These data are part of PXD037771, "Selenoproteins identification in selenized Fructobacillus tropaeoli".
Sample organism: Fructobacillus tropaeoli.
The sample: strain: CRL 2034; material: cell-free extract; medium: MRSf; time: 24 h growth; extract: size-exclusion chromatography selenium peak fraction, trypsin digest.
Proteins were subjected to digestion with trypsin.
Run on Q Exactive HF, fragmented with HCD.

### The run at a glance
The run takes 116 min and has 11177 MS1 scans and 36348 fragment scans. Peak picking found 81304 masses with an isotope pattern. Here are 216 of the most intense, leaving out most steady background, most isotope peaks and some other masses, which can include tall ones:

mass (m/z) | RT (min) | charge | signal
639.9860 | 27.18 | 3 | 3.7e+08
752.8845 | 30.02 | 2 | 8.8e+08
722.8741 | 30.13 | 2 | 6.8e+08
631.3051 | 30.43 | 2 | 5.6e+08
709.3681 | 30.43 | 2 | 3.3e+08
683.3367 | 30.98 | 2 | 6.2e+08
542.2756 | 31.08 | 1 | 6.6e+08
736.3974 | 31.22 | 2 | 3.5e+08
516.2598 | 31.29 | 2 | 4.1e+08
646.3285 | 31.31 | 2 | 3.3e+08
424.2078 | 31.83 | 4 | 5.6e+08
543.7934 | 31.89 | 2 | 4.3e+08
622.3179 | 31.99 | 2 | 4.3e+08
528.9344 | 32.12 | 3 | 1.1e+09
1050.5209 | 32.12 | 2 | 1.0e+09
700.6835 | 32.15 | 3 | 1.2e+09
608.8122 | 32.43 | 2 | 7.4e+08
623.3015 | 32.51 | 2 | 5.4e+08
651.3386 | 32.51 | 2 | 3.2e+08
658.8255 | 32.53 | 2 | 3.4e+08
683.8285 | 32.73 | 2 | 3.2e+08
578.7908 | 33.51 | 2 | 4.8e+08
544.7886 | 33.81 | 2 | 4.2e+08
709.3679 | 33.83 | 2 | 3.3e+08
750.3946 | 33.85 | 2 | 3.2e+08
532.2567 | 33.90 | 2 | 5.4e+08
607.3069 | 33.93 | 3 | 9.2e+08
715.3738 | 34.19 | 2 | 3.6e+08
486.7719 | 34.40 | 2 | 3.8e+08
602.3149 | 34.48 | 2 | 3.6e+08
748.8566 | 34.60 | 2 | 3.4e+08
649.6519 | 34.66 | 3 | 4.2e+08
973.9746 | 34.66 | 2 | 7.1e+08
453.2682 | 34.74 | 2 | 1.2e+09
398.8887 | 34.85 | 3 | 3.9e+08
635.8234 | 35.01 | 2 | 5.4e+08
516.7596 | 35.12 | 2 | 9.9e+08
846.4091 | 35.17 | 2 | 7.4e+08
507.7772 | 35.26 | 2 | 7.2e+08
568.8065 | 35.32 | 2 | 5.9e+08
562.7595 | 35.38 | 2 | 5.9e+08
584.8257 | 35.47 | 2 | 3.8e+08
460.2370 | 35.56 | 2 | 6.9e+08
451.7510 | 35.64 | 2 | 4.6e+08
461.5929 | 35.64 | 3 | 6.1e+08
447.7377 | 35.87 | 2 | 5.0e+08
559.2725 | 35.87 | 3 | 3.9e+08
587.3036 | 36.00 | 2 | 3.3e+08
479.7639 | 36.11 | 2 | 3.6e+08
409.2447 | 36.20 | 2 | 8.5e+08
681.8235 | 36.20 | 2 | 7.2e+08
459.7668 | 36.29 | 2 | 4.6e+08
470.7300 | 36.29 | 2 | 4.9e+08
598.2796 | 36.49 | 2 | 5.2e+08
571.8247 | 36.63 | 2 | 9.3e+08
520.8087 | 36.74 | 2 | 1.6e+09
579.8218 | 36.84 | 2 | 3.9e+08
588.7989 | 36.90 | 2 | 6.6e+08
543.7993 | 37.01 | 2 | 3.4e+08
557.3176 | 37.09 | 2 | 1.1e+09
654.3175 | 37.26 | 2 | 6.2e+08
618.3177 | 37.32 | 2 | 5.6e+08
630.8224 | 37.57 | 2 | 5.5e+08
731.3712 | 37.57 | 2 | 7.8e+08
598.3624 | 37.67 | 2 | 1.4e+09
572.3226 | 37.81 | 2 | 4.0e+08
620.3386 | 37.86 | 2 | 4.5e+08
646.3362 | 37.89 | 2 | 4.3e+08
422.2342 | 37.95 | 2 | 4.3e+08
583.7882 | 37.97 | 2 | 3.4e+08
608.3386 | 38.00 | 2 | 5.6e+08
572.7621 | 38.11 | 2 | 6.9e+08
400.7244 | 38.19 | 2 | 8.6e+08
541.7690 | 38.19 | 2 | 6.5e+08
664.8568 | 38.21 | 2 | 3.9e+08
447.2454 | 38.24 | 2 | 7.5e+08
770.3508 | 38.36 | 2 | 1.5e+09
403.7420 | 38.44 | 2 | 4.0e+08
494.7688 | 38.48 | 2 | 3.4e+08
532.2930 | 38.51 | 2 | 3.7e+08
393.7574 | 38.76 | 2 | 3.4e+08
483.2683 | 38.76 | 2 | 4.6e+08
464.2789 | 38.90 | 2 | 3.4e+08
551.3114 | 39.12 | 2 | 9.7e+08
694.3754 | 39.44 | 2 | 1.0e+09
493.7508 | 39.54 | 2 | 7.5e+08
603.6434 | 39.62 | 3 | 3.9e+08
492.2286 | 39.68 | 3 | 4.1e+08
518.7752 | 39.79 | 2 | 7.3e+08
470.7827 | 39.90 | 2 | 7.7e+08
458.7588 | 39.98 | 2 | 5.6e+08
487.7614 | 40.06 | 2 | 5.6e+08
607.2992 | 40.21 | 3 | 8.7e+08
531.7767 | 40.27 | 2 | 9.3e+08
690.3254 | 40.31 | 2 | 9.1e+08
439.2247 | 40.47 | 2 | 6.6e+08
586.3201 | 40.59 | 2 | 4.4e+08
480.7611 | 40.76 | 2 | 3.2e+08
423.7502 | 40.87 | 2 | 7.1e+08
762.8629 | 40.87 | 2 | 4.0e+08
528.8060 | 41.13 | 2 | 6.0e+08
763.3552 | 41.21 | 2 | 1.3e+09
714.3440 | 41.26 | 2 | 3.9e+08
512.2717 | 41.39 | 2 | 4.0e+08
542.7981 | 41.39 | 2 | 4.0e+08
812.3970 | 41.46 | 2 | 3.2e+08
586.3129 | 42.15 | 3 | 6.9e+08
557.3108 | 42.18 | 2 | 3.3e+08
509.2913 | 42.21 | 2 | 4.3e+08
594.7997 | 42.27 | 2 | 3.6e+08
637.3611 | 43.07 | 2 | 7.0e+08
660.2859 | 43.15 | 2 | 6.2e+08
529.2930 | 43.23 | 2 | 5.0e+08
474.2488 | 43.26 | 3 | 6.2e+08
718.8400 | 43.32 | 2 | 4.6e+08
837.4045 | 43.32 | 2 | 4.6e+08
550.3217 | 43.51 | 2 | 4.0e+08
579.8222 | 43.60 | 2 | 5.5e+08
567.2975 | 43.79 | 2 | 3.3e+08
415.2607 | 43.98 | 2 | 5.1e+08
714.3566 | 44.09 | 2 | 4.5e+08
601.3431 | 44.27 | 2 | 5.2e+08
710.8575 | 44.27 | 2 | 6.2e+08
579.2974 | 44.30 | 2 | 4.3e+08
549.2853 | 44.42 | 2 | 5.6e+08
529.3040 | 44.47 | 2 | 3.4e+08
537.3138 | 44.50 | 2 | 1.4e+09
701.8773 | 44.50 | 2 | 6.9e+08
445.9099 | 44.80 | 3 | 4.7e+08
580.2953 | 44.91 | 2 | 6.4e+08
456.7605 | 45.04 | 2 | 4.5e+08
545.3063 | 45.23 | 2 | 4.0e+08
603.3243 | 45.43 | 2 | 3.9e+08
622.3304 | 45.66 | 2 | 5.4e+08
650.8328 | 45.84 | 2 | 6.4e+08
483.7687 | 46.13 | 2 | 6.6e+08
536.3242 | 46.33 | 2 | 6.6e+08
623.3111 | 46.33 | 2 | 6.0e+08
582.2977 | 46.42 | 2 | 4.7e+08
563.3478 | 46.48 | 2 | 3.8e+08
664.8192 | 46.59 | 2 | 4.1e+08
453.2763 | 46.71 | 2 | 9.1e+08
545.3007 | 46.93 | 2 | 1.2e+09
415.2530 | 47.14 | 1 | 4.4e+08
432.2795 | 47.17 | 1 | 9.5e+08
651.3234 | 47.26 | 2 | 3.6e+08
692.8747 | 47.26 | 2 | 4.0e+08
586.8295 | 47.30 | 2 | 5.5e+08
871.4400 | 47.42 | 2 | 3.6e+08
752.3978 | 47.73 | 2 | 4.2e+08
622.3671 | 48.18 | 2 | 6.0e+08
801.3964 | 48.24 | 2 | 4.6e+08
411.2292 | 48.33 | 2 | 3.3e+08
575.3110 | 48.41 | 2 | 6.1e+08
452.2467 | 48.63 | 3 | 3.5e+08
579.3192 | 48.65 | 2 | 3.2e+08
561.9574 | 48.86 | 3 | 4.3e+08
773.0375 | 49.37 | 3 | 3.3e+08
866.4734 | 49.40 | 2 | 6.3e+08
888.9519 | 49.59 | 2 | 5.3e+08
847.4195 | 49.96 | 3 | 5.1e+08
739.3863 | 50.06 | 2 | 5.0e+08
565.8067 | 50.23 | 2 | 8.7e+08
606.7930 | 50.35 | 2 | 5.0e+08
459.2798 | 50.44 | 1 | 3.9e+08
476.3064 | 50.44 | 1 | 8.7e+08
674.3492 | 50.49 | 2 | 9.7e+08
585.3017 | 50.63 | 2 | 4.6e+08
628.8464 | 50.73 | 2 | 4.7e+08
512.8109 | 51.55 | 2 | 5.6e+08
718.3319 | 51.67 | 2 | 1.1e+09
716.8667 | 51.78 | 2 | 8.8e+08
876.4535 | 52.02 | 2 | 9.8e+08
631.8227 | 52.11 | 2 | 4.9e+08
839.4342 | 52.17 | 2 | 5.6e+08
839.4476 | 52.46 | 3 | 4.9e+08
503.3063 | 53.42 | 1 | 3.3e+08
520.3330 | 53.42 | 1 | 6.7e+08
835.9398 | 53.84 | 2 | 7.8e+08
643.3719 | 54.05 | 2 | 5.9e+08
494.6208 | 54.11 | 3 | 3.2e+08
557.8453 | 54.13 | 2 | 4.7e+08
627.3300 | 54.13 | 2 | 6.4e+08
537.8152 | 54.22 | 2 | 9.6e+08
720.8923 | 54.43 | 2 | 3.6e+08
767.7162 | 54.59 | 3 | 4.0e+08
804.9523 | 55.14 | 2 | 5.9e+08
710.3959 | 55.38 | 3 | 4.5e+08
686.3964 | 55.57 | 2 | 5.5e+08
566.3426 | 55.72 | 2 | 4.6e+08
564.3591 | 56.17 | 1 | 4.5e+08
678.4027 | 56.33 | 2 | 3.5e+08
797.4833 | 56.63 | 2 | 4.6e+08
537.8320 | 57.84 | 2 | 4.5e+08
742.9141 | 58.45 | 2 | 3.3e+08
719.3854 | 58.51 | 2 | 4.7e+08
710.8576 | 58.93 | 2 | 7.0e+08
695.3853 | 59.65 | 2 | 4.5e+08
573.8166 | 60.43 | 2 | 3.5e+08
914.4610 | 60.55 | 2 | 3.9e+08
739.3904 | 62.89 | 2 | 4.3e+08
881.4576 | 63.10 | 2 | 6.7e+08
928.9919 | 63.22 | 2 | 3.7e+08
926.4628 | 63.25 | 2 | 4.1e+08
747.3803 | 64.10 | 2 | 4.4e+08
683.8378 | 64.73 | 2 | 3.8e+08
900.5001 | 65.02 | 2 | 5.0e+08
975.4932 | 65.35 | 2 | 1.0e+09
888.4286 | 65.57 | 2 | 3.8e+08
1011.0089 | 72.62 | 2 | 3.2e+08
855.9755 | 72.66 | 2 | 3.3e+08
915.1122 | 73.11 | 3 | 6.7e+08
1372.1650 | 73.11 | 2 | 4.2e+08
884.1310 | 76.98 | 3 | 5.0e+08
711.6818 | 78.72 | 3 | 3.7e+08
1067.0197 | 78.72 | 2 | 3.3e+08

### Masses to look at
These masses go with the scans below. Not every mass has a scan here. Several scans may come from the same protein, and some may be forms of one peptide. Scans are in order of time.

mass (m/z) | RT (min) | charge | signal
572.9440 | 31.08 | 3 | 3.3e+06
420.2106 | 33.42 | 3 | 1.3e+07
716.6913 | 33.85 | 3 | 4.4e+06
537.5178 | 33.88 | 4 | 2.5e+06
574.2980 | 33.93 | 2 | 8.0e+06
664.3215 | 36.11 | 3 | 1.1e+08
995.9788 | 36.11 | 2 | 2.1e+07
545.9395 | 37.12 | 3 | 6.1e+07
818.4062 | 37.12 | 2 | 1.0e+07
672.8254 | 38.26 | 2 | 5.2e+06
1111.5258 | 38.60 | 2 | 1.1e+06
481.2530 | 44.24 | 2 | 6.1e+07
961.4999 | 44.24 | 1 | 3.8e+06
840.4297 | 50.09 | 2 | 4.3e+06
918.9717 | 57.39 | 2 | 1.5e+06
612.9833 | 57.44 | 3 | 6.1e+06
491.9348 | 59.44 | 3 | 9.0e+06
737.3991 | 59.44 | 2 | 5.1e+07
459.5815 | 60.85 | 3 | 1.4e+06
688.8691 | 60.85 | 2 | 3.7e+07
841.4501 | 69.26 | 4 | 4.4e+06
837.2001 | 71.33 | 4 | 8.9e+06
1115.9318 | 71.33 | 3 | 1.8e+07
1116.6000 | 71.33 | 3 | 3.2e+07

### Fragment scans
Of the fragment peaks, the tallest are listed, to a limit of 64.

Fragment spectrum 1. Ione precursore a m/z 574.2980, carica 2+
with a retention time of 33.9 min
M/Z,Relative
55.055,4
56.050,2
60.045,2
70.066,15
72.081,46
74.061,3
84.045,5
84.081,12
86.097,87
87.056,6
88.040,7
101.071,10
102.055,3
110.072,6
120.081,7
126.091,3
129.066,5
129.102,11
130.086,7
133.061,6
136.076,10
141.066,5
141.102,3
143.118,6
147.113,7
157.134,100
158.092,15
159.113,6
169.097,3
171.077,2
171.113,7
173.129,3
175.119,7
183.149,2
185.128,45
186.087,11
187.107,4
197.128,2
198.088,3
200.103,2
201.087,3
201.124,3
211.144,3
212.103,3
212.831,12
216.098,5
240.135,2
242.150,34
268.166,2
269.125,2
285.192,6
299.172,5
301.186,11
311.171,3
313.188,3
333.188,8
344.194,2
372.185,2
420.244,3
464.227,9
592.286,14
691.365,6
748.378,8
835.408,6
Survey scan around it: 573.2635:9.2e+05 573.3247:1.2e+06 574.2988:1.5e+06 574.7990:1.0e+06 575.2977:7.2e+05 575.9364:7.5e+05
Best candidate: ALGASGVQMGTR
Match confidence: 99%
Marked peaks: y_1+ = 175.12, y_3+ = 333.19, y_4+ = 464.23, y_5+ = 592.29, y_7+ = 748.38, y_8+ = 835.41, b_2+ = 185.13, b_3+ = 242.15, b_4+ = 313.19, y_1-NH3+ = 158.09, a_2+ = 157.13, a_4+ = 285.19, internal GA = 129.07, internal LG-CO = 143.12, internal LG = 171.11, internal GAS-H2O = 198.09, internal GAS = 216.10, internal SGVQ = 372.19, immonium S = 60.05, immonium V = 72.08, immonium T = 74.06, immonium Q-NH3 = 84.05, immonium L/I = 86.10, immonium Q = 101.07

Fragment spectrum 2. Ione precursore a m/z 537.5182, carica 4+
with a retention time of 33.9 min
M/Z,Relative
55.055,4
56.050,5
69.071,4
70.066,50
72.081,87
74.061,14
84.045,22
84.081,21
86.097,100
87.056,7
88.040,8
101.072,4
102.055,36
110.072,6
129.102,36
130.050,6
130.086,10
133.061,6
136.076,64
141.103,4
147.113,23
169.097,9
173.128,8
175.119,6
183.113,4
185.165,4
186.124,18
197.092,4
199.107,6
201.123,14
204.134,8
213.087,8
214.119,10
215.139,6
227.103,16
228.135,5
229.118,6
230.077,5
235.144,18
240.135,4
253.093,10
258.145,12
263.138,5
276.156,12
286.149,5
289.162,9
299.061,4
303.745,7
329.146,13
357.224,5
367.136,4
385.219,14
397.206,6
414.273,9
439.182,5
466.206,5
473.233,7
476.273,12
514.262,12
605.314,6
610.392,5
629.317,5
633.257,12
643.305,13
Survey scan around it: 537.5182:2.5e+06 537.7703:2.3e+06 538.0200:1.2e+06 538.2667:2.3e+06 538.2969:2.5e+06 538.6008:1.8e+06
Best candidate: REVEEIGKPEPDYETVEK
Match confidence: 90%
Marked peaks: y_1+ = 147.11, y_1++ = 74.06, y_2+ = 276.16, y_4+ = 476.27, y_5+ = 605.31, b_2+ = 286.15, b_3+ = 385.22, b_4+ = 514.26, b_5+ = 643.31, y_1-H2O+ = 129.10, y_1-NH3+ = 130.09, y_2-H2O+ = 258.15, a_3+ = 357.22, internal TV-CO = 173.13, internal TV-H2O = 183.11, internal GK = 186.12, internal PE-CO = 199.11, internal TV = 201.12, internal PD = 213.09, internal PE = 227.10, internal EV = 229.12, internal PEPD = 439.18, immonium P = 70.07, immonium V = 72.08, immonium E-H2O = 84.05, immonium K-NH3 = 84.08, immonium L/I = 86.10, immonium D = 88.04, immonium E = 102.06, immonium Y = 136.08
Likely co-fragmented peptide: DHNVPVPIGK [z=2] - y_2+ = 204.13, b_2+ = 253.09, b_3+ = 367.14, y_4+ = 414.27, b_4+ = 466.21, y_6+ = 610.39

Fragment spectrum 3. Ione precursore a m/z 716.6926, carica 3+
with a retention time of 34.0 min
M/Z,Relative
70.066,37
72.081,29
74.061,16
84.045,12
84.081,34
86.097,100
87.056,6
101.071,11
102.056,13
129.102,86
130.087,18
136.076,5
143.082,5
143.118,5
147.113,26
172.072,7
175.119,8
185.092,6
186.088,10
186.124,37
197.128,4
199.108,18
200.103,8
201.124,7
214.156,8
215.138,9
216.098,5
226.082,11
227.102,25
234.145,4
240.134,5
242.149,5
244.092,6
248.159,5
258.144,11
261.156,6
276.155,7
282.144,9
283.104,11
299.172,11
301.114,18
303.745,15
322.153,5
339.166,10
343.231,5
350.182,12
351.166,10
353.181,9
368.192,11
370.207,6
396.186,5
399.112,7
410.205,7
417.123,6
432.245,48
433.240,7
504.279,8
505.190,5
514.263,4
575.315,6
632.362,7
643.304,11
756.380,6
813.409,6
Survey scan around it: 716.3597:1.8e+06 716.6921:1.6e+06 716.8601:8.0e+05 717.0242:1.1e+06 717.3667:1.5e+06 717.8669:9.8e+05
Best candidate: REVEEIGKPEPDYETVEK isolated at M+1
Match confidence: 50%
Marked peaks: y_1+ = 147.11, y_1++ = 74.06, y_2+ = 276.16, b_4+ = 514.26, b_5+ = 643.30, b_5++ = 322.15, b_6+ = 756.38, b_7+ = 813.41, y_1-H2O+ = 129.10, y_1-NH3+ = 130.09, y_2-H2O+ = 258.14, b_3-NH3+ = 368.19, internal EPDY = 505.19, immonium P = 70.07, immonium V = 72.08, immonium E-H2O = 84.05, immonium K-NH3 = 84.08, immonium L/I = 86.10, immonium E = 102.06, immonium Y = 136.08

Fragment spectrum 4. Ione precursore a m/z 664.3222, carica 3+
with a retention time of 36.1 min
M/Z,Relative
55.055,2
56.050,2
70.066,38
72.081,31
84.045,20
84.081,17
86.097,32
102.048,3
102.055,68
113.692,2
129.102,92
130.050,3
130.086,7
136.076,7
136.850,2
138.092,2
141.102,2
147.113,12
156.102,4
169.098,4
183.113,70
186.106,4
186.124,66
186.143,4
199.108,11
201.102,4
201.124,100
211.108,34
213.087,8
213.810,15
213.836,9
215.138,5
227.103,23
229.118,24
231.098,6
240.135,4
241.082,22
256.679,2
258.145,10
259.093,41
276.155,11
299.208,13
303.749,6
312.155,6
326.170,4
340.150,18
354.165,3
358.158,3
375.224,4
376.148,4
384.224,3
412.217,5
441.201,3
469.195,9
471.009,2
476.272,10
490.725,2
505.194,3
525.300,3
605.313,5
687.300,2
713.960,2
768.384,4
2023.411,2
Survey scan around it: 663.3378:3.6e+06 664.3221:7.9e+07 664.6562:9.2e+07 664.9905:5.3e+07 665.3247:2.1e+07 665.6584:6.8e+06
Relative to scan 2, the neutral mass is about 156.10 Da lighter. Shared peaks include scan 2's y_1+, y_2+, y_4+ and y_5+. Shifted by that mass: that scan's b_3+ to 229.12 (b_2+ here), b_4+ to 358.16 (b_3+ here).
Best candidate: EVEEIGKPEPDYETVEK
Match confidence: 99%
Marked peaks: y_1+ = 147.11, y_2+ = 276.16, y_3+ = 375.22, y_4+ = 476.27, y_5+ = 605.31, y_6+ = 768.38, b_2+ = 229.12, b_3+ = 358.16, y_1-H2O+ = 129.10, y_1-NH3+ = 130.09, y_2-H2O+ = 258.15, b_2-H2O+ = 211.11, b_3-H2O+ = 340.15, b_4-H2O+ = 469.20, a_1+ = 102.06, a_2+ = 201.12, internal GK = 186.12, internal PE-CO = 199.11, internal PD = 213.09, internal PE = 227.10, internal ET = 231.10, internal EE-H2O = 241.08, internal EE = 259.09, internal IGK = 299.21, internal PDY = 376.15, internal GKPE = 412.22, internal EPDY = 505.19, immonium P = 70.07, immonium V = 72.08, immonium E-H2O = 84.05, immonium K-NH3 = 84.08, immonium L/I = 86.10, immonium Y = 136.08

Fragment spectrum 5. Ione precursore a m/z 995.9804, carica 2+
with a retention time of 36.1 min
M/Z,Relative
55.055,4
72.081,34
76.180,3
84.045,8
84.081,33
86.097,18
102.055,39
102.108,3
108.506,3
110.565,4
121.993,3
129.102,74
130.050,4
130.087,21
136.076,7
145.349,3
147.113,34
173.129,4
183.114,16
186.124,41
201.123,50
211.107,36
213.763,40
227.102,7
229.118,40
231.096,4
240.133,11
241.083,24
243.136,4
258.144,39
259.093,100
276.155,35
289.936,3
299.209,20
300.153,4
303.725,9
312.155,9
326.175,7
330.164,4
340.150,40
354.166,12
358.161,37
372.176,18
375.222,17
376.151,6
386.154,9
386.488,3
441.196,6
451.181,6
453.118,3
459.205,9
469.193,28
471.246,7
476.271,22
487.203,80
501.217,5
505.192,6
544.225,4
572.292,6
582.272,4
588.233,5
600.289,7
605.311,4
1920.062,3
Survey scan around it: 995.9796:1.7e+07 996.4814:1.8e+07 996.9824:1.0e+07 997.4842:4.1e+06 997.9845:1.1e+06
The same neutral mass as scan 4, at another charge and at about the same time. Shared peaks include scan 4's b_2+, b_3+, y_1+, y_2+, y_3+, y_4+ and y_5+.
Best candidate: EVEEIGKPEPDYETVEK
Match confidence: 99%
Marked peaks: y_1+ = 147.11, y_2+ = 276.16, y_3+ = 375.22, y_4+ = 476.27, y_5+ = 605.31, b_2+ = 229.12, b_3+ = 358.16, b_4+ = 487.20, b_5+ = 600.29, y_1-H2O+ = 129.10, y_1-NH3+ = 130.09, y_2-H2O+ = 258.14, b_2-H2O+ = 211.11, b_3-H2O+ = 340.15, b_4-H2O+ = 469.19, b_5-H2O+ = 582.27, a_1+ = 102.06, a_2+ = 201.12, a_3+ = 330.16, a_4+ = 459.21, a_5+ = 572.29, internal GK = 186.12, internal PE = 227.10, internal ET = 231.10, internal EE-H2O = 241.08, internal EI = 243.14, internal EE = 259.09, internal IGK = 299.21, internal EIG = 300.15, internal EEI-H2O = 354.17, internal EEI = 372.18, internal PDY = 376.15, internal VEEI = 471.25, internal EPDY = 505.19, immonium V = 72.08, immonium E-H2O = 84.05, immonium K-NH3 = 84.08, immonium L/I = 86.10, immonium Y = 136.08

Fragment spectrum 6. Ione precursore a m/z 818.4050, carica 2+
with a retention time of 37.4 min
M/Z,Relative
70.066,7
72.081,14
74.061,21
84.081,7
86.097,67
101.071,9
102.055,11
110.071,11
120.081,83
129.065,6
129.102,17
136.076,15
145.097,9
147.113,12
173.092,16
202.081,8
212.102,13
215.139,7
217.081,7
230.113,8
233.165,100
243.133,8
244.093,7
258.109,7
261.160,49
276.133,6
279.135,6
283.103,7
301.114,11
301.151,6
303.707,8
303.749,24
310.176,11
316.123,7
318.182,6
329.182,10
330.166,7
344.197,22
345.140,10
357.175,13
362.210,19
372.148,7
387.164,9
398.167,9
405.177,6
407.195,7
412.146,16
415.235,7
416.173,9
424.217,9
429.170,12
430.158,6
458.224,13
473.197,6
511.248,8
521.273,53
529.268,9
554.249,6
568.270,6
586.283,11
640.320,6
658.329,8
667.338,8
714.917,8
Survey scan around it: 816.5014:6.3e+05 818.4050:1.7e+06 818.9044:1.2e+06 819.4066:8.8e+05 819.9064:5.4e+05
Best candidate: FLTATESEVHPNYK
Match confidence: 99%
Marked peaks: y_1+ = 147.11, y_2+ = 310.18, y_3+ = 424.22, y_4+ = 521.27, y_5+ = 658.33, b_2+ = 261.16, b_3+ = 362.21, y_1-H2O+ = 129.10, y_3-NH3+ = 407.20, b_3-H2O+ = 344.20, b_4-H2O+ = 415.24, a_2+ = 233.17, internal TA-CO = 145.10, internal TA = 173.09, internal PN = 212.10, internal LT = 215.14, internal ES = 217.08, immonium P = 70.07, immonium V = 72.08, immonium T = 74.06, immonium K-NH3 = 84.08, immonium L/I = 86.10, immonium E = 102.06, immonium H = 110.07, immonium F = 120.08, immonium Y = 136.08

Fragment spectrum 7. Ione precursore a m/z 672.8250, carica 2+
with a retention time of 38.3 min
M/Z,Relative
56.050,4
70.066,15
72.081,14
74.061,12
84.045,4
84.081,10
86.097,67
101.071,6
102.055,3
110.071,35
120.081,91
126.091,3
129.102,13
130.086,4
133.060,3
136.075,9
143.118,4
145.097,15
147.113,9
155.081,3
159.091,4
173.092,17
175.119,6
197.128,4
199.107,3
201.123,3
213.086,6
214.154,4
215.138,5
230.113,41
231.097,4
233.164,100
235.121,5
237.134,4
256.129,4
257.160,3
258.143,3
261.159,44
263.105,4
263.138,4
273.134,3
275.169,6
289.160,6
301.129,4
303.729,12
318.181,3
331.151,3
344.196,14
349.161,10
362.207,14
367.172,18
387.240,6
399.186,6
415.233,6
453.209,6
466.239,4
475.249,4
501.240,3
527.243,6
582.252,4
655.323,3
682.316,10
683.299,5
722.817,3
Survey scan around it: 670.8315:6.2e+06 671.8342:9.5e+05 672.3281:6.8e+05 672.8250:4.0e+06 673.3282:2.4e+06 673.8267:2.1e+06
Against scan 6, this peptide measures about 291.16 Da lighter. The peaks in common include that scan's b_2+ and b_3+. Moved by the same mass: that scan's y_3+ to 133.06 (y_1+ here), y_4+ to 230.11 (y_2+ here), y_5+ to 367.17 (y_3+ here).
Best candidate: FLTATESEVHPN
Match confidence: 99%
Marked peaks: y_1+ = 133.06, y_2+ = 230.11, y_3+ = 367.17, y_4+ = 466.24, y_6+ = 682.32, b_2+ = 261.16, b_3+ = 362.21, y_2-NH3+ = 213.09, y_3-H2O+ = 349.16, b_3-H2O+ = 344.20, b_4-H2O+ = 415.23, a_2+ = 233.16, internal TA-CO = 145.10, internal TA-H2O = 155.08, internal TA = 173.09, internal LT-H2O = 197.13, internal LT = 215.14, internal TE = 231.10, internal HP = 235.12, internal VH = 237.13, internal SEVH = 453.21, immonium P = 70.07, immonium V = 72.08, immonium T = 74.06, immonium E-H2O = 84.05, immonium L/I = 86.10, immonium E = 102.06, immonium H = 110.07, immonium F = 120.08

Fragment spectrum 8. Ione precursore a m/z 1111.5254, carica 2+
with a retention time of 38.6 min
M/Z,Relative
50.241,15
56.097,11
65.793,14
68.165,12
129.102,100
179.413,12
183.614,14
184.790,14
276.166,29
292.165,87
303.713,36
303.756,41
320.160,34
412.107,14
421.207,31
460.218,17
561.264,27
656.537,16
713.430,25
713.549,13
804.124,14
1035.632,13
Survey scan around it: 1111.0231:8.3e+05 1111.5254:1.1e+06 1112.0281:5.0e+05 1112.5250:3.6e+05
Best candidate: KAGQFDAMNM(+15.99)AKTYLVM(+15.99)DR
Match confidence: 25%
Close rivals: KAGQFDAM(+15.99)NMAKTYLVM(+15.99)DR - 20%; KAGQFDAM(+15.99)NM(+15.99)AKTYLVMDR - 15%
Marked peaks, assuming the first: no assignments

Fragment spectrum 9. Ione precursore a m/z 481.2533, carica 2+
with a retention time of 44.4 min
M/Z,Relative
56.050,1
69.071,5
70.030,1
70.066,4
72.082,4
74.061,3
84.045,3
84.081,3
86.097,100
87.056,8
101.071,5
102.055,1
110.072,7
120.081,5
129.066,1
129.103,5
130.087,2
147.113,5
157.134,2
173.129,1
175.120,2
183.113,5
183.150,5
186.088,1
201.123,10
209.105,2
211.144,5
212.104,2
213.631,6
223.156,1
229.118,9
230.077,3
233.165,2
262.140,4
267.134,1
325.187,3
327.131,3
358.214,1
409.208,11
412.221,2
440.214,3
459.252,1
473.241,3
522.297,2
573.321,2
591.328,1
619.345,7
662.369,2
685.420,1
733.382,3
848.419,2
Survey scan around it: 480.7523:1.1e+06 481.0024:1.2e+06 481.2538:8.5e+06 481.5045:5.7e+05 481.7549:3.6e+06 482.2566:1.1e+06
Best candidate: IDNPIFDK
Match confidence: 99%
Marked peaks: y_1+ = 147.11, y_2+ = 262.14, y_3+ = 409.21, y_4+ = 522.30, y_5+ = 619.35, y_6+ = 733.38, y_7+ = 848.42, b_2+ = 229.12, b_4+ = 440.21, y_1-H2O+ = 129.10, y_1-NH3+ = 130.09, a_2+ = 201.12, a_4+ = 412.22, internal PI-CO = 183.15, internal PI = 211.14, internal NP = 212.10, internal DN = 230.08, internal NPI = 325.19, internal DNP = 327.13, internal PIF = 358.21, internal PIFD = 473.24, immonium P = 70.07, immonium K-NH3 = 84.08, immonium L/I = 86.10, immonium N = 87.06, immonium F = 120.08

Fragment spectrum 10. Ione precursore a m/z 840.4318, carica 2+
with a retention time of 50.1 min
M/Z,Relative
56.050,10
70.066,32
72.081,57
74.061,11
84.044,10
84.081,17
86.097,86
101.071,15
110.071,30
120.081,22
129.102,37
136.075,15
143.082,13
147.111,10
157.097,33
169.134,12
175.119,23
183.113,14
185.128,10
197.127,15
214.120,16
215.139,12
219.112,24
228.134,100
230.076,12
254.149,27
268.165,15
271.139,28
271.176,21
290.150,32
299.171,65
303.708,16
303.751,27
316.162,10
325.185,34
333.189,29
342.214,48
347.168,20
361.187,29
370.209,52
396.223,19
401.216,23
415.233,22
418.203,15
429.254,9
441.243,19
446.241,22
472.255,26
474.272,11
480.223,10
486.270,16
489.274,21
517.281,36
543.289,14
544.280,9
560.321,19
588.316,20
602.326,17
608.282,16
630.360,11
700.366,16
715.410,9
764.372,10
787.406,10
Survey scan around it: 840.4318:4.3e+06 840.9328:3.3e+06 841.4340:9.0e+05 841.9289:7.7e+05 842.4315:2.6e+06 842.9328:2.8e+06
Best candidate: GVAAAFALGASGVQM(+15.99)GTR
Match confidence: 99%
Marked peaks: y_1+ = 175.12, y_3+ = 333.19, y_4+ = 480.22, y_5+ = 608.28, y_7+ = 764.37, b_2+ = 157.10, b_3+ = 228.13, b_4+ = 299.17, b_5+ = 370.21, b_6+ = 517.28, b_7+ = 588.32, y_3-NH3+ = 316.16, y_5-CH4SO+ = 544.28, y_8-CH4SO+ = 787.41, a_2+ = 129.10, a_4+ = 271.18, a_5+ = 342.21, a_7+ = 560.32, internal AA = 143.08, internal AL = 185.13, internal AAA = 214.12, internal AF = 219.11, internal AAF = 290.15, internal AAAF = 361.19, immonium V = 72.08, immonium T = 74.06, immonium Q-NH3 = 84.04, immonium L/I = 86.10, immonium Q = 101.07, immonium F = 120.08

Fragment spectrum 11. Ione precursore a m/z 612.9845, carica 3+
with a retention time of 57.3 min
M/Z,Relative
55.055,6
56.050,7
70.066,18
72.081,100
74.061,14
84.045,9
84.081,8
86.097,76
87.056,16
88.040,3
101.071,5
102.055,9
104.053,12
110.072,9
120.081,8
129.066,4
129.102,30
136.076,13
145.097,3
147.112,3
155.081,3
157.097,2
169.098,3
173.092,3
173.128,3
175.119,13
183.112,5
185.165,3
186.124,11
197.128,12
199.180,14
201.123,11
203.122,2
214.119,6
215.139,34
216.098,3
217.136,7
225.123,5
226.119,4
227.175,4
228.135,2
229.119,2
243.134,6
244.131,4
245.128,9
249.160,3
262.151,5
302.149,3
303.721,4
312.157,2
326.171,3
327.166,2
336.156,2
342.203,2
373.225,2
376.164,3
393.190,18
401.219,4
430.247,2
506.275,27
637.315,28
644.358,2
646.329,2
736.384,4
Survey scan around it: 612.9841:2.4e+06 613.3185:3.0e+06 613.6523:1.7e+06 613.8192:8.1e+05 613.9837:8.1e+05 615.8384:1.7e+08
Best candidate: ELTDKPFGVNVMLMSR
Match confidence: 90%
Marked peaks: y_1+ = 175.12, y_2+ = 262.15, y_3+ = 393.19, y_4+ = 506.28, y_5+ = 637.32, y_6+ = 736.38, b_2+ = 243.13, y_3-NH3+ = 376.16, b_2-H2O+ = 225.12, b_3-H2O+ = 326.17, a_1+ = 102.06, a_2+ = 215.14, internal GV-CO = 129.10, internal GV = 157.10, internal VN-CO = 186.12, internal VN = 214.12, internal DK = 244.13, internal PF = 245.13, internal PFG = 302.15, internal KPF = 373.23, internal PFGV = 401.22, internal KPFG = 430.25, immonium P = 70.07, immonium V = 72.08, immonium T = 74.06, immonium E-H2O = 84.05, immonium K-NH3 = 84.08, immonium L/I = 86.10, immonium N = 87.06, immonium D = 88.04, immonium M = 104.05, immonium F = 120.08

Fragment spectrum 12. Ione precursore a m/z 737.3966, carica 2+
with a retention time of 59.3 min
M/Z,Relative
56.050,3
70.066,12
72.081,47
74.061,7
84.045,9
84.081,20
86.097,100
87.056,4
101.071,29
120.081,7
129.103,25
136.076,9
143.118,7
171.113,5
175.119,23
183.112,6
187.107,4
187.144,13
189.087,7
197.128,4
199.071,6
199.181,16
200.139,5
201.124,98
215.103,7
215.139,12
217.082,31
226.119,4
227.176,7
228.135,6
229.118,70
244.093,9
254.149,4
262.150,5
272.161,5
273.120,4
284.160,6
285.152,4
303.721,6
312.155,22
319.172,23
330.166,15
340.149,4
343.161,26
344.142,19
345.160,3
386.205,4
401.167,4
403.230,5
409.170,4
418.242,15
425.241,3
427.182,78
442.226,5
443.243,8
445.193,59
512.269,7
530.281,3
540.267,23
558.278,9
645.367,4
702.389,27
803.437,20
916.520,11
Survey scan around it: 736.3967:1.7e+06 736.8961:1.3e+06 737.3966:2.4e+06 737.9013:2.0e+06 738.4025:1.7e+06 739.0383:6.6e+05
Best candidate: DIDTIITGNIVGSR
Match confidence: 99%
Marked peaks: y_1+ = 175.12, y_2+ = 262.15, y_3+ = 319.17, y_4+ = 418.24, y_6+ = 645.37, y_7+ = 702.39, y_8+ = 803.44, y_9+ = 916.52, b_2+ = 229.12, b_3+ = 344.14, b_4+ = 445.19, b_5+ = 558.28, b_4-H2O+ = 427.18, b_5-H2O+ = 540.27, a_2+ = 201.12, a_5+ = 530.28, internal TI-CO = 187.14, internal DT-CO = 189.09, internal TI-H2O = 197.13, internal DT-H2O = 199.07, internal II-CO = 199.18, internal NI-CO = 200.14, internal TI = 215.14, internal DT = 217.08, internal II = 227.18, internal NI = 228.14, internal ITG-H2O = 254.15, internal ITG = 272.16, internal TGN = 273.12, internal IDT-H2O = 312.16, internal IDT = 330.17, internal ITGN = 386.21, immonium V = 72.08, immonium T = 74.06, immonium L/I = 86.10, immonium N = 87.06

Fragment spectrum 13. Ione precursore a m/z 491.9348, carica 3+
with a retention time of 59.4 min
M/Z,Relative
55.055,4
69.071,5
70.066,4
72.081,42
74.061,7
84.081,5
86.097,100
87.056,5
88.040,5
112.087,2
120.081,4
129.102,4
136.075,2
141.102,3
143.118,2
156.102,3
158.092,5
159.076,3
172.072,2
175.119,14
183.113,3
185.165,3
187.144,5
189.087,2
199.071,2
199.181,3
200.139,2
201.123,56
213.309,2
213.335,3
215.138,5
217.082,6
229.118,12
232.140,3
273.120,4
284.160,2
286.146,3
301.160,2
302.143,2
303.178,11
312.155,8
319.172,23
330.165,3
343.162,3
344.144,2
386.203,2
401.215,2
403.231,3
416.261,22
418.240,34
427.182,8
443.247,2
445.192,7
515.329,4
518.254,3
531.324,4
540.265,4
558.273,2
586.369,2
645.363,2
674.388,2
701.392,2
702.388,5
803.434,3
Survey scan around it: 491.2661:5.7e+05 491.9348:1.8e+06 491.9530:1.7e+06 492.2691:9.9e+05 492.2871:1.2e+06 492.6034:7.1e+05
The same neutral mass as scan 12, in a different charge state and at about the same time. Shared peaks include scan 12's b_4+, b_5+, y_1+, y_3+, y_4+, y_6+, y_7+ and y_8+.
Best candidate: DIDTIITGNIVGSR
Match confidence: 99%
Marked peaks: y_1+ = 175.12, y_3+ = 319.17, y_4+ = 418.24, y_5+ = 531.32, y_6+ = 645.36, y_7+ = 702.39, y_8+ = 803.43, b_2+ = 229.12, b_3+ = 344.14, b_4+ = 445.19, b_5+ = 558.27, y_1-NH3+ = 158.09, y_3-H2O+ = 301.16, y_3-NH3+ = 302.14, y_4-NH3+ = 401.22, b_4-H2O+ = 427.18, b_5-H2O+ = 540.27, a_1+ = 88.04, a_2+ = 201.12, internal TG = 159.08, internal GN = 172.07, internal TI-CO = 187.14, internal DT-CO = 189.09, internal DT-H2O = 199.07, internal TI = 215.14, internal DT = 217.08, internal TGN = 273.12, internal IDT-H2O = 312.16, internal IDT = 330.17, internal ITGN = 386.20, internal IDTI = 443.25, immonium V = 72.08, immonium T = 74.06, immonium L/I = 86.10, immonium N = 87.06, immonium R-NH3 = 112.09

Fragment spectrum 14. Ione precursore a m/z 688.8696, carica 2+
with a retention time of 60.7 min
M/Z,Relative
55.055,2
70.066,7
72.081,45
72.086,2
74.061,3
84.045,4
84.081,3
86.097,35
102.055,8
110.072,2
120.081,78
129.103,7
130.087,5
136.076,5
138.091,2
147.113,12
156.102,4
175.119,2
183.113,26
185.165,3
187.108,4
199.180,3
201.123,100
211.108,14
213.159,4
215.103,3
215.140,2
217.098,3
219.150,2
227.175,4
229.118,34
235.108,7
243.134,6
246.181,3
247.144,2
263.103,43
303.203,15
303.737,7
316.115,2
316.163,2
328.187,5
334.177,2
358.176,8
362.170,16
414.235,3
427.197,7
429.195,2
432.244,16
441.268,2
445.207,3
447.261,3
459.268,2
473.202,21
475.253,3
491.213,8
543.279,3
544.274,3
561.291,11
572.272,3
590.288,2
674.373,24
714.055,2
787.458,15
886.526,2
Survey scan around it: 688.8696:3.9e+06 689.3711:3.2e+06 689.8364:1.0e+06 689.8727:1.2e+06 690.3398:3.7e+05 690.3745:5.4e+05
Best candidate: EVFDVILEEGVK
Match confidence: 99%
Marked peaks: y_1+ = 147.11, y_2+ = 246.18, y_3+ = 303.20, y_4+ = 432.24, y_5+ = 561.29, y_6+ = 674.37, y_7+ = 787.46, y_8+ = 886.53, b_2+ = 229.12, b_4+ = 491.21, b_5+ = 590.29, y_1-H2O+ = 129.10, y_1-NH3+ = 130.09, y_4-H2O+ = 414.24, y_5-H2O+ = 543.28, b_2-H2O+ = 211.11, b_3-H2O+ = 358.18, b_4-H2O+ = 473.20, b_5-H2O+ = 572.27, a_1+ = 102.06, a_2+ = 201.12, internal VI-CO = 185.17, internal DV-CO = 187.11, internal IL-CO = 199.18, internal VI = 213.16, internal DV = 215.10, internal LE-CO = 215.14, internal VF-CO = 219.15, internal IL = 227.18, internal FD-CO = 235.11, internal LE = 243.13, internal VF = 247.14, internal FD = 263.10, internal EEG = 316.12, internal DVI = 328.19, internal VFD = 362.17, internal DVIL = 441.27, internal FDVI = 475.25, immonium V = 72.08, immonium E-H2O = 84.05, immonium K-NH3 = 84.08, immonium L/I = 86.10, immonium F = 120.08

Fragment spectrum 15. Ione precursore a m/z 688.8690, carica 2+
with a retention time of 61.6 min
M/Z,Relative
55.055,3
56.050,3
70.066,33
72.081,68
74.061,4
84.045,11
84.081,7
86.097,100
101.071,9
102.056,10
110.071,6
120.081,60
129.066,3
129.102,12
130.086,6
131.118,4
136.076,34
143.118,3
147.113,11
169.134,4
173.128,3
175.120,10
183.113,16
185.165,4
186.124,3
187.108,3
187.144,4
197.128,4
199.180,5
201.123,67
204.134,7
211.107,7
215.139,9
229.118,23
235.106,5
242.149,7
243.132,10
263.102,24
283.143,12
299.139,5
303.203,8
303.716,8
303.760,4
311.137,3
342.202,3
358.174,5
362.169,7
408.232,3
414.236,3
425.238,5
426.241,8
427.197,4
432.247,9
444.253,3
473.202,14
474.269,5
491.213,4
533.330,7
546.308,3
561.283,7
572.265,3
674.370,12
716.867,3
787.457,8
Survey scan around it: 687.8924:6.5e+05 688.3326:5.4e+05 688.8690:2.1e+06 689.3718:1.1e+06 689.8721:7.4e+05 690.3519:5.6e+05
The same precursor as scan 14. Recurring here: scan 14's b_2+, b_4+, y_1+, y_3+, y_4+, y_5+, y_6+ and y_7+.
Best candidate: EVFDVILEEGVK
Match confidence: 95%
Marked peaks: y_1+ = 147.11, y_3+ = 303.20, y_4+ = 432.25, y_5+ = 561.28, y_6+ = 674.37, y_7+ = 787.46, b_2+ = 229.12, b_4+ = 491.21, y_1-H2O+ = 129.10, y_1-NH3+ = 130.09, y_4-H2O+ = 414.24, b_2-H2O+ = 211.11, b_3-H2O+ = 358.17, b_4-H2O+ = 473.20, b_5-H2O+ = 572.27, a_1+ = 102.06, a_2+ = 201.12, internal LE-CO = 215.14, internal FD-CO = 235.11, internal LE = 243.13, internal FD = 263.10, internal VFD = 362.17, immonium V = 72.08, immonium E-H2O = 84.05, immonium K-NH3 = 84.08, immonium L/I = 86.10, immonium F = 120.08

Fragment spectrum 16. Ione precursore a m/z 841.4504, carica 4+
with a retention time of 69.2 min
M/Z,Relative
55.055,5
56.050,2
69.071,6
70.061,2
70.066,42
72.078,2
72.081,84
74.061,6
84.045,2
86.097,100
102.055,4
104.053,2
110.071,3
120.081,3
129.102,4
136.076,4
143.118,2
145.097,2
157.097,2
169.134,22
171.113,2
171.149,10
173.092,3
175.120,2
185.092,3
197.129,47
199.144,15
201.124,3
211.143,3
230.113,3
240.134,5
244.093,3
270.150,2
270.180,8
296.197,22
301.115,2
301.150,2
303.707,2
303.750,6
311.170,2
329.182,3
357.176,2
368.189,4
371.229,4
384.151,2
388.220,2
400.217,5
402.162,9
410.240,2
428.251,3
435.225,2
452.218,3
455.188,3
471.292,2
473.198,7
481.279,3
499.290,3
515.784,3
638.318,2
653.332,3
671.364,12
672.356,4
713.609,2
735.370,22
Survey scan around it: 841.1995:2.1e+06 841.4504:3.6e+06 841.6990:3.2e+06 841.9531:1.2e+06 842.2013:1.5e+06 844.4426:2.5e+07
Best candidate: VVATGAGDPSPFLEELHAAGVTVIPVVPSVSM(+15.99)AK isolated at M+1
Match confidence: 90%
Marked peaks: y_1++ = 74.06, y_4+ = 452.22, y_6+ = 638.32, y_7+ = 735.37, y_7++ = 368.19, y_10++ = 515.78, b_2+ = 199.14, b_3+ = 270.18, b_4+ = 371.23, b_5+ = 428.25, b_6+ = 499.29, y_1-H2O+ = 129.10, y_2-NH3+ = 201.12, y_4-CH4SO+ = 388.22, b_5-H2O+ = 410.24, b_6-H2O+ = 481.28, b_8-H2O+ = 653.33, a_2+ = 171.15, a_6+ = 471.29, internal VA-CO = 143.12, internal AT-CO = 145.10, internal GV = 157.10, internal PV-CO = 169.13, internal VA = 171.11, internal AT = 173.09, internal PS = 185.09, internal PV = 197.13, internal IP = 211.14, internal ATG = 230.11, internal AGD = 244.09, internal PVV = 296.20, internal GAGD = 301.12, internal ATGA = 301.15, internal VATG = 329.18, immonium P = 70.07, immonium V = 72.08, immonium E-H2O = 84.05, immonium L/I = 86.10, immonium E = 102.06, immonium M = 104.05, immonium H = 110.07, immonium F = 120.08

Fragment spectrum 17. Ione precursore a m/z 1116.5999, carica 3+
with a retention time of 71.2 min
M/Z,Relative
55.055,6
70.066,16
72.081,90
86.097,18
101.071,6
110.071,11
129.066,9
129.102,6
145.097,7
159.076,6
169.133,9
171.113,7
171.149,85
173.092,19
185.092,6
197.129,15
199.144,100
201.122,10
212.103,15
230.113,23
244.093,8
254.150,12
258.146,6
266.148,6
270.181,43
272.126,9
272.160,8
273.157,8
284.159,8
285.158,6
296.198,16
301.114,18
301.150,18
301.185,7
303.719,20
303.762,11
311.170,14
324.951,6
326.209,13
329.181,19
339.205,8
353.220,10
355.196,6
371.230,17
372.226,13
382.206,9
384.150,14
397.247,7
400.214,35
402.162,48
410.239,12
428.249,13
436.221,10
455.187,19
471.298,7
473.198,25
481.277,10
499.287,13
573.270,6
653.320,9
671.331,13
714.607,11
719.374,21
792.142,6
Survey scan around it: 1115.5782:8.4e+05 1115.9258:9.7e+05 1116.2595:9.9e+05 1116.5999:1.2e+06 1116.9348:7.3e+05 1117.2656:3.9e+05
Best candidate: VVATGAGDPSPFLEELHAAGVTVIPVVPSVSMAK isolated at M+2
Match confidence: 60%
Marked peaks: y_4+ = 436.22, y_7+ = 719.37, b_2+ = 199.14, b_3+ = 270.18, b_4+ = 371.23, b_5+ = 428.25, b_6+ = 499.29, b_8+ = 671.33, y_1-H2O+ = 129.10, y_2-NH3+ = 201.12, b_4-H2O+ = 353.22, b_5-H2O+ = 410.24, b_6-H2O+ = 481.28, b_8-H2O+ = 653.32, a_2+ = 171.15, internal GA-CO = 101.07, internal GA = 129.07, internal AT-CO = 145.10, internal TG = 159.08, internal PV-CO = 169.13, internal VA = 171.11, internal AT = 173.09, internal PS = 185.09, internal PV = 197.13, internal ATG-H2O = 212.10, internal ATG = 230.11, internal AGD = 244.09, internal VAT-H2O = 254.15, internal GVT = 258.15, internal VPS-H2O = 266.15, internal VAT = 272.16, internal VPS = 284.16, internal PVV = 296.20, internal GAGD = 301.11, internal ATGA = 301.15, internal VATG = 329.18, internal PSVSMA = 573.27, immonium P = 70.07, immonium V = 72.08, immonium L/I = 86.10, immonium H = 110.07

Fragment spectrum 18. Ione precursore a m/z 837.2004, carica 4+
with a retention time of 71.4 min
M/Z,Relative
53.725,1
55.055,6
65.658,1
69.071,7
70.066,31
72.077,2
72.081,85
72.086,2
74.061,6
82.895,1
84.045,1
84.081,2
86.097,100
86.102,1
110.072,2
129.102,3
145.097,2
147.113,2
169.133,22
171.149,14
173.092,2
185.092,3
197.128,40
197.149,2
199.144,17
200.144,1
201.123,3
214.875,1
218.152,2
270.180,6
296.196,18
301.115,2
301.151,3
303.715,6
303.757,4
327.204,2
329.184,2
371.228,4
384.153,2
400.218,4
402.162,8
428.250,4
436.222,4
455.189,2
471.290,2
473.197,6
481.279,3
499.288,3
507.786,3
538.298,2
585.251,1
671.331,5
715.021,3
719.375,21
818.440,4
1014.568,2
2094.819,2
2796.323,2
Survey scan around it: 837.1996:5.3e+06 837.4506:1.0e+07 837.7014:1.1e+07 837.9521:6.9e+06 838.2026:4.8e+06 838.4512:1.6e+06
Best candidate: VVATGAGDPSPFLEELHAAGVTVIPVVPSVSMAK
Match confidence: 90%
Marked peaks: y_1+ = 147.11, y_1++ = 74.06, y_2+ = 218.15, y_4+ = 436.22, y_7+ = 719.38, y_8+ = 818.44, y_10+ = 1014.57, y_10++ = 507.79, b_2+ = 199.14, b_3+ = 270.18, b_4+ = 371.23, b_5+ = 428.25, b_6+ = 499.29, b_8+ = 671.33, y_1-H2O+ = 129.10, y_2-NH3+ = 201.12, b_6-H2O+ = 481.28, b_7-H2O+ = 538.30, a_2+ = 171.15, a_6+ = 471.29, internal AT-CO = 145.10, internal PV-CO = 169.13, internal AT = 173.09, internal PS = 185.09, internal PV = 197.13, internal PVV = 296.20, internal GAGD = 301.12, internal ATGA = 301.15, internal VATG = 329.18, immonium P = 70.07, immonium V = 72.08, immonium E-H2O = 84.05, immonium K-NH3 = 84.08, immonium L/I = 86.10, immonium H = 110.07

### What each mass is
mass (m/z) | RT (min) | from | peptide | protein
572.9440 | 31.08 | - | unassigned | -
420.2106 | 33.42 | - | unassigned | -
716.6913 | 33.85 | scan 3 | REVEEIGKPEPDYETVEK isolated at M+1 (uncertain) | Probable nitronate monooxygenase (A0ABN9YS18), if the peptide is right
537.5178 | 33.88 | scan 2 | REVEEIGKPEPDYETVEK | Probable nitronate monooxygenase (A0ABN9YS18)
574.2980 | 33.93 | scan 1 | ALGASGVQMGTR | Probable nitronate monooxygenase (A0ABN9YS18)
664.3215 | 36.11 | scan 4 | EVEEIGKPEPDYETVEK | Probable nitronate monooxygenase (A0ABN9YS18)
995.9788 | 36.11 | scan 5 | EVEEIGKPEPDYETVEK | Probable nitronate monooxygenase (A0ABN9YS18)
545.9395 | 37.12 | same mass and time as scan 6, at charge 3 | FLTATESEVHPNYK | Probable nitronate monooxygenase (A0ABN9YS18)
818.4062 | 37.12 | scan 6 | FLTATESEVHPNYK | Probable nitronate monooxygenase (A0ABN9YS18)
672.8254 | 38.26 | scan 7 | FLTATESEVHPN | Probable nitronate monooxygenase (A0ABN9YS18)
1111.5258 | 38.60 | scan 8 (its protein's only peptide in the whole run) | KAGQFDAMNM(+15.99)AKTYLVM(+15.99)DR (only a guess) | Uncharacterized protein (A0A3F3GW96), if the peptide is right (rests on one peptide)
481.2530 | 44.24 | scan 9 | IDNPIFDK | Probable nitronate monooxygenase (A0ABN9YS18)
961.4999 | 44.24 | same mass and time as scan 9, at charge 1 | IDNPIFDK | Probable nitronate monooxygenase (A0ABN9YS18)
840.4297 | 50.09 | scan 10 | GVAAAFALGASGVQM(+15.99)GTR | Probable nitronate monooxygenase (A0ABN9YS18)
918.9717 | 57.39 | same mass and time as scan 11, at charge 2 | ELTDKPFGVNVMLMSR | Probable nitronate monooxygenase (A0ABN9YS18)
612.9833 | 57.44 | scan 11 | ELTDKPFGVNVMLMSR | Probable nitronate monooxygenase (A0ABN9YS18)
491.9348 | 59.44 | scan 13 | DIDTIITGNIVGSR | Probable nitronate monooxygenase (A0ABN9YS18)
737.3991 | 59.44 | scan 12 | DIDTIITGNIVGSR | Probable nitronate monooxygenase (A0ABN9YS18)
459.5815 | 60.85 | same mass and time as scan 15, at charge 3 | EVFDVILEEGVK | Probable nitronate monooxygenase (A0ABN9YS18)
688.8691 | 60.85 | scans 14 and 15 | EVFDVILEEGVK | Probable nitronate monooxygenase (A0ABN9YS18)
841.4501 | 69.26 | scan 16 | VVATGAGDPSPFLEELHAAGVTVIPVVPSVSM(+15.99)AK isolated at M+1 | Probable nitronate monooxygenase (A0ABN9YS18)
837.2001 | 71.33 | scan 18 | VVATGAGDPSPFLEELHAAGVTVIPVVPSVSMAK | Probable nitronate monooxygenase (A0ABN9YS18)
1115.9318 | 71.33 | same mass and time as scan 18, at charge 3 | VVATGAGDPSPFLEELHAAGVTVIPVVPSVSMAK | Probable nitronate monooxygenase (A0ABN9YS18)
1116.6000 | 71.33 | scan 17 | VVATGAGDPSPFLEELHAAGVTVIPVVPSVSMAK isolated at M+2 (uncertain) | Probable nitronate monooxygenase (A0ABN9YS18), if the peptide is right

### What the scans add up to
- Scans 1, 2, 4, 5, 6, 7, 9, 10, 11, 12, 13, 14, 15, 16 and 18: 11 peptides of Probable nitronate monooxygenase (R53137_KAKDMLNK_00841, A0ABN9YS18). These scans cover residues 5-12, 64-79, 83-128, 180-211, 219-232 and 247-264 of its 321 residues. Scans 3 and 17 may belong here too.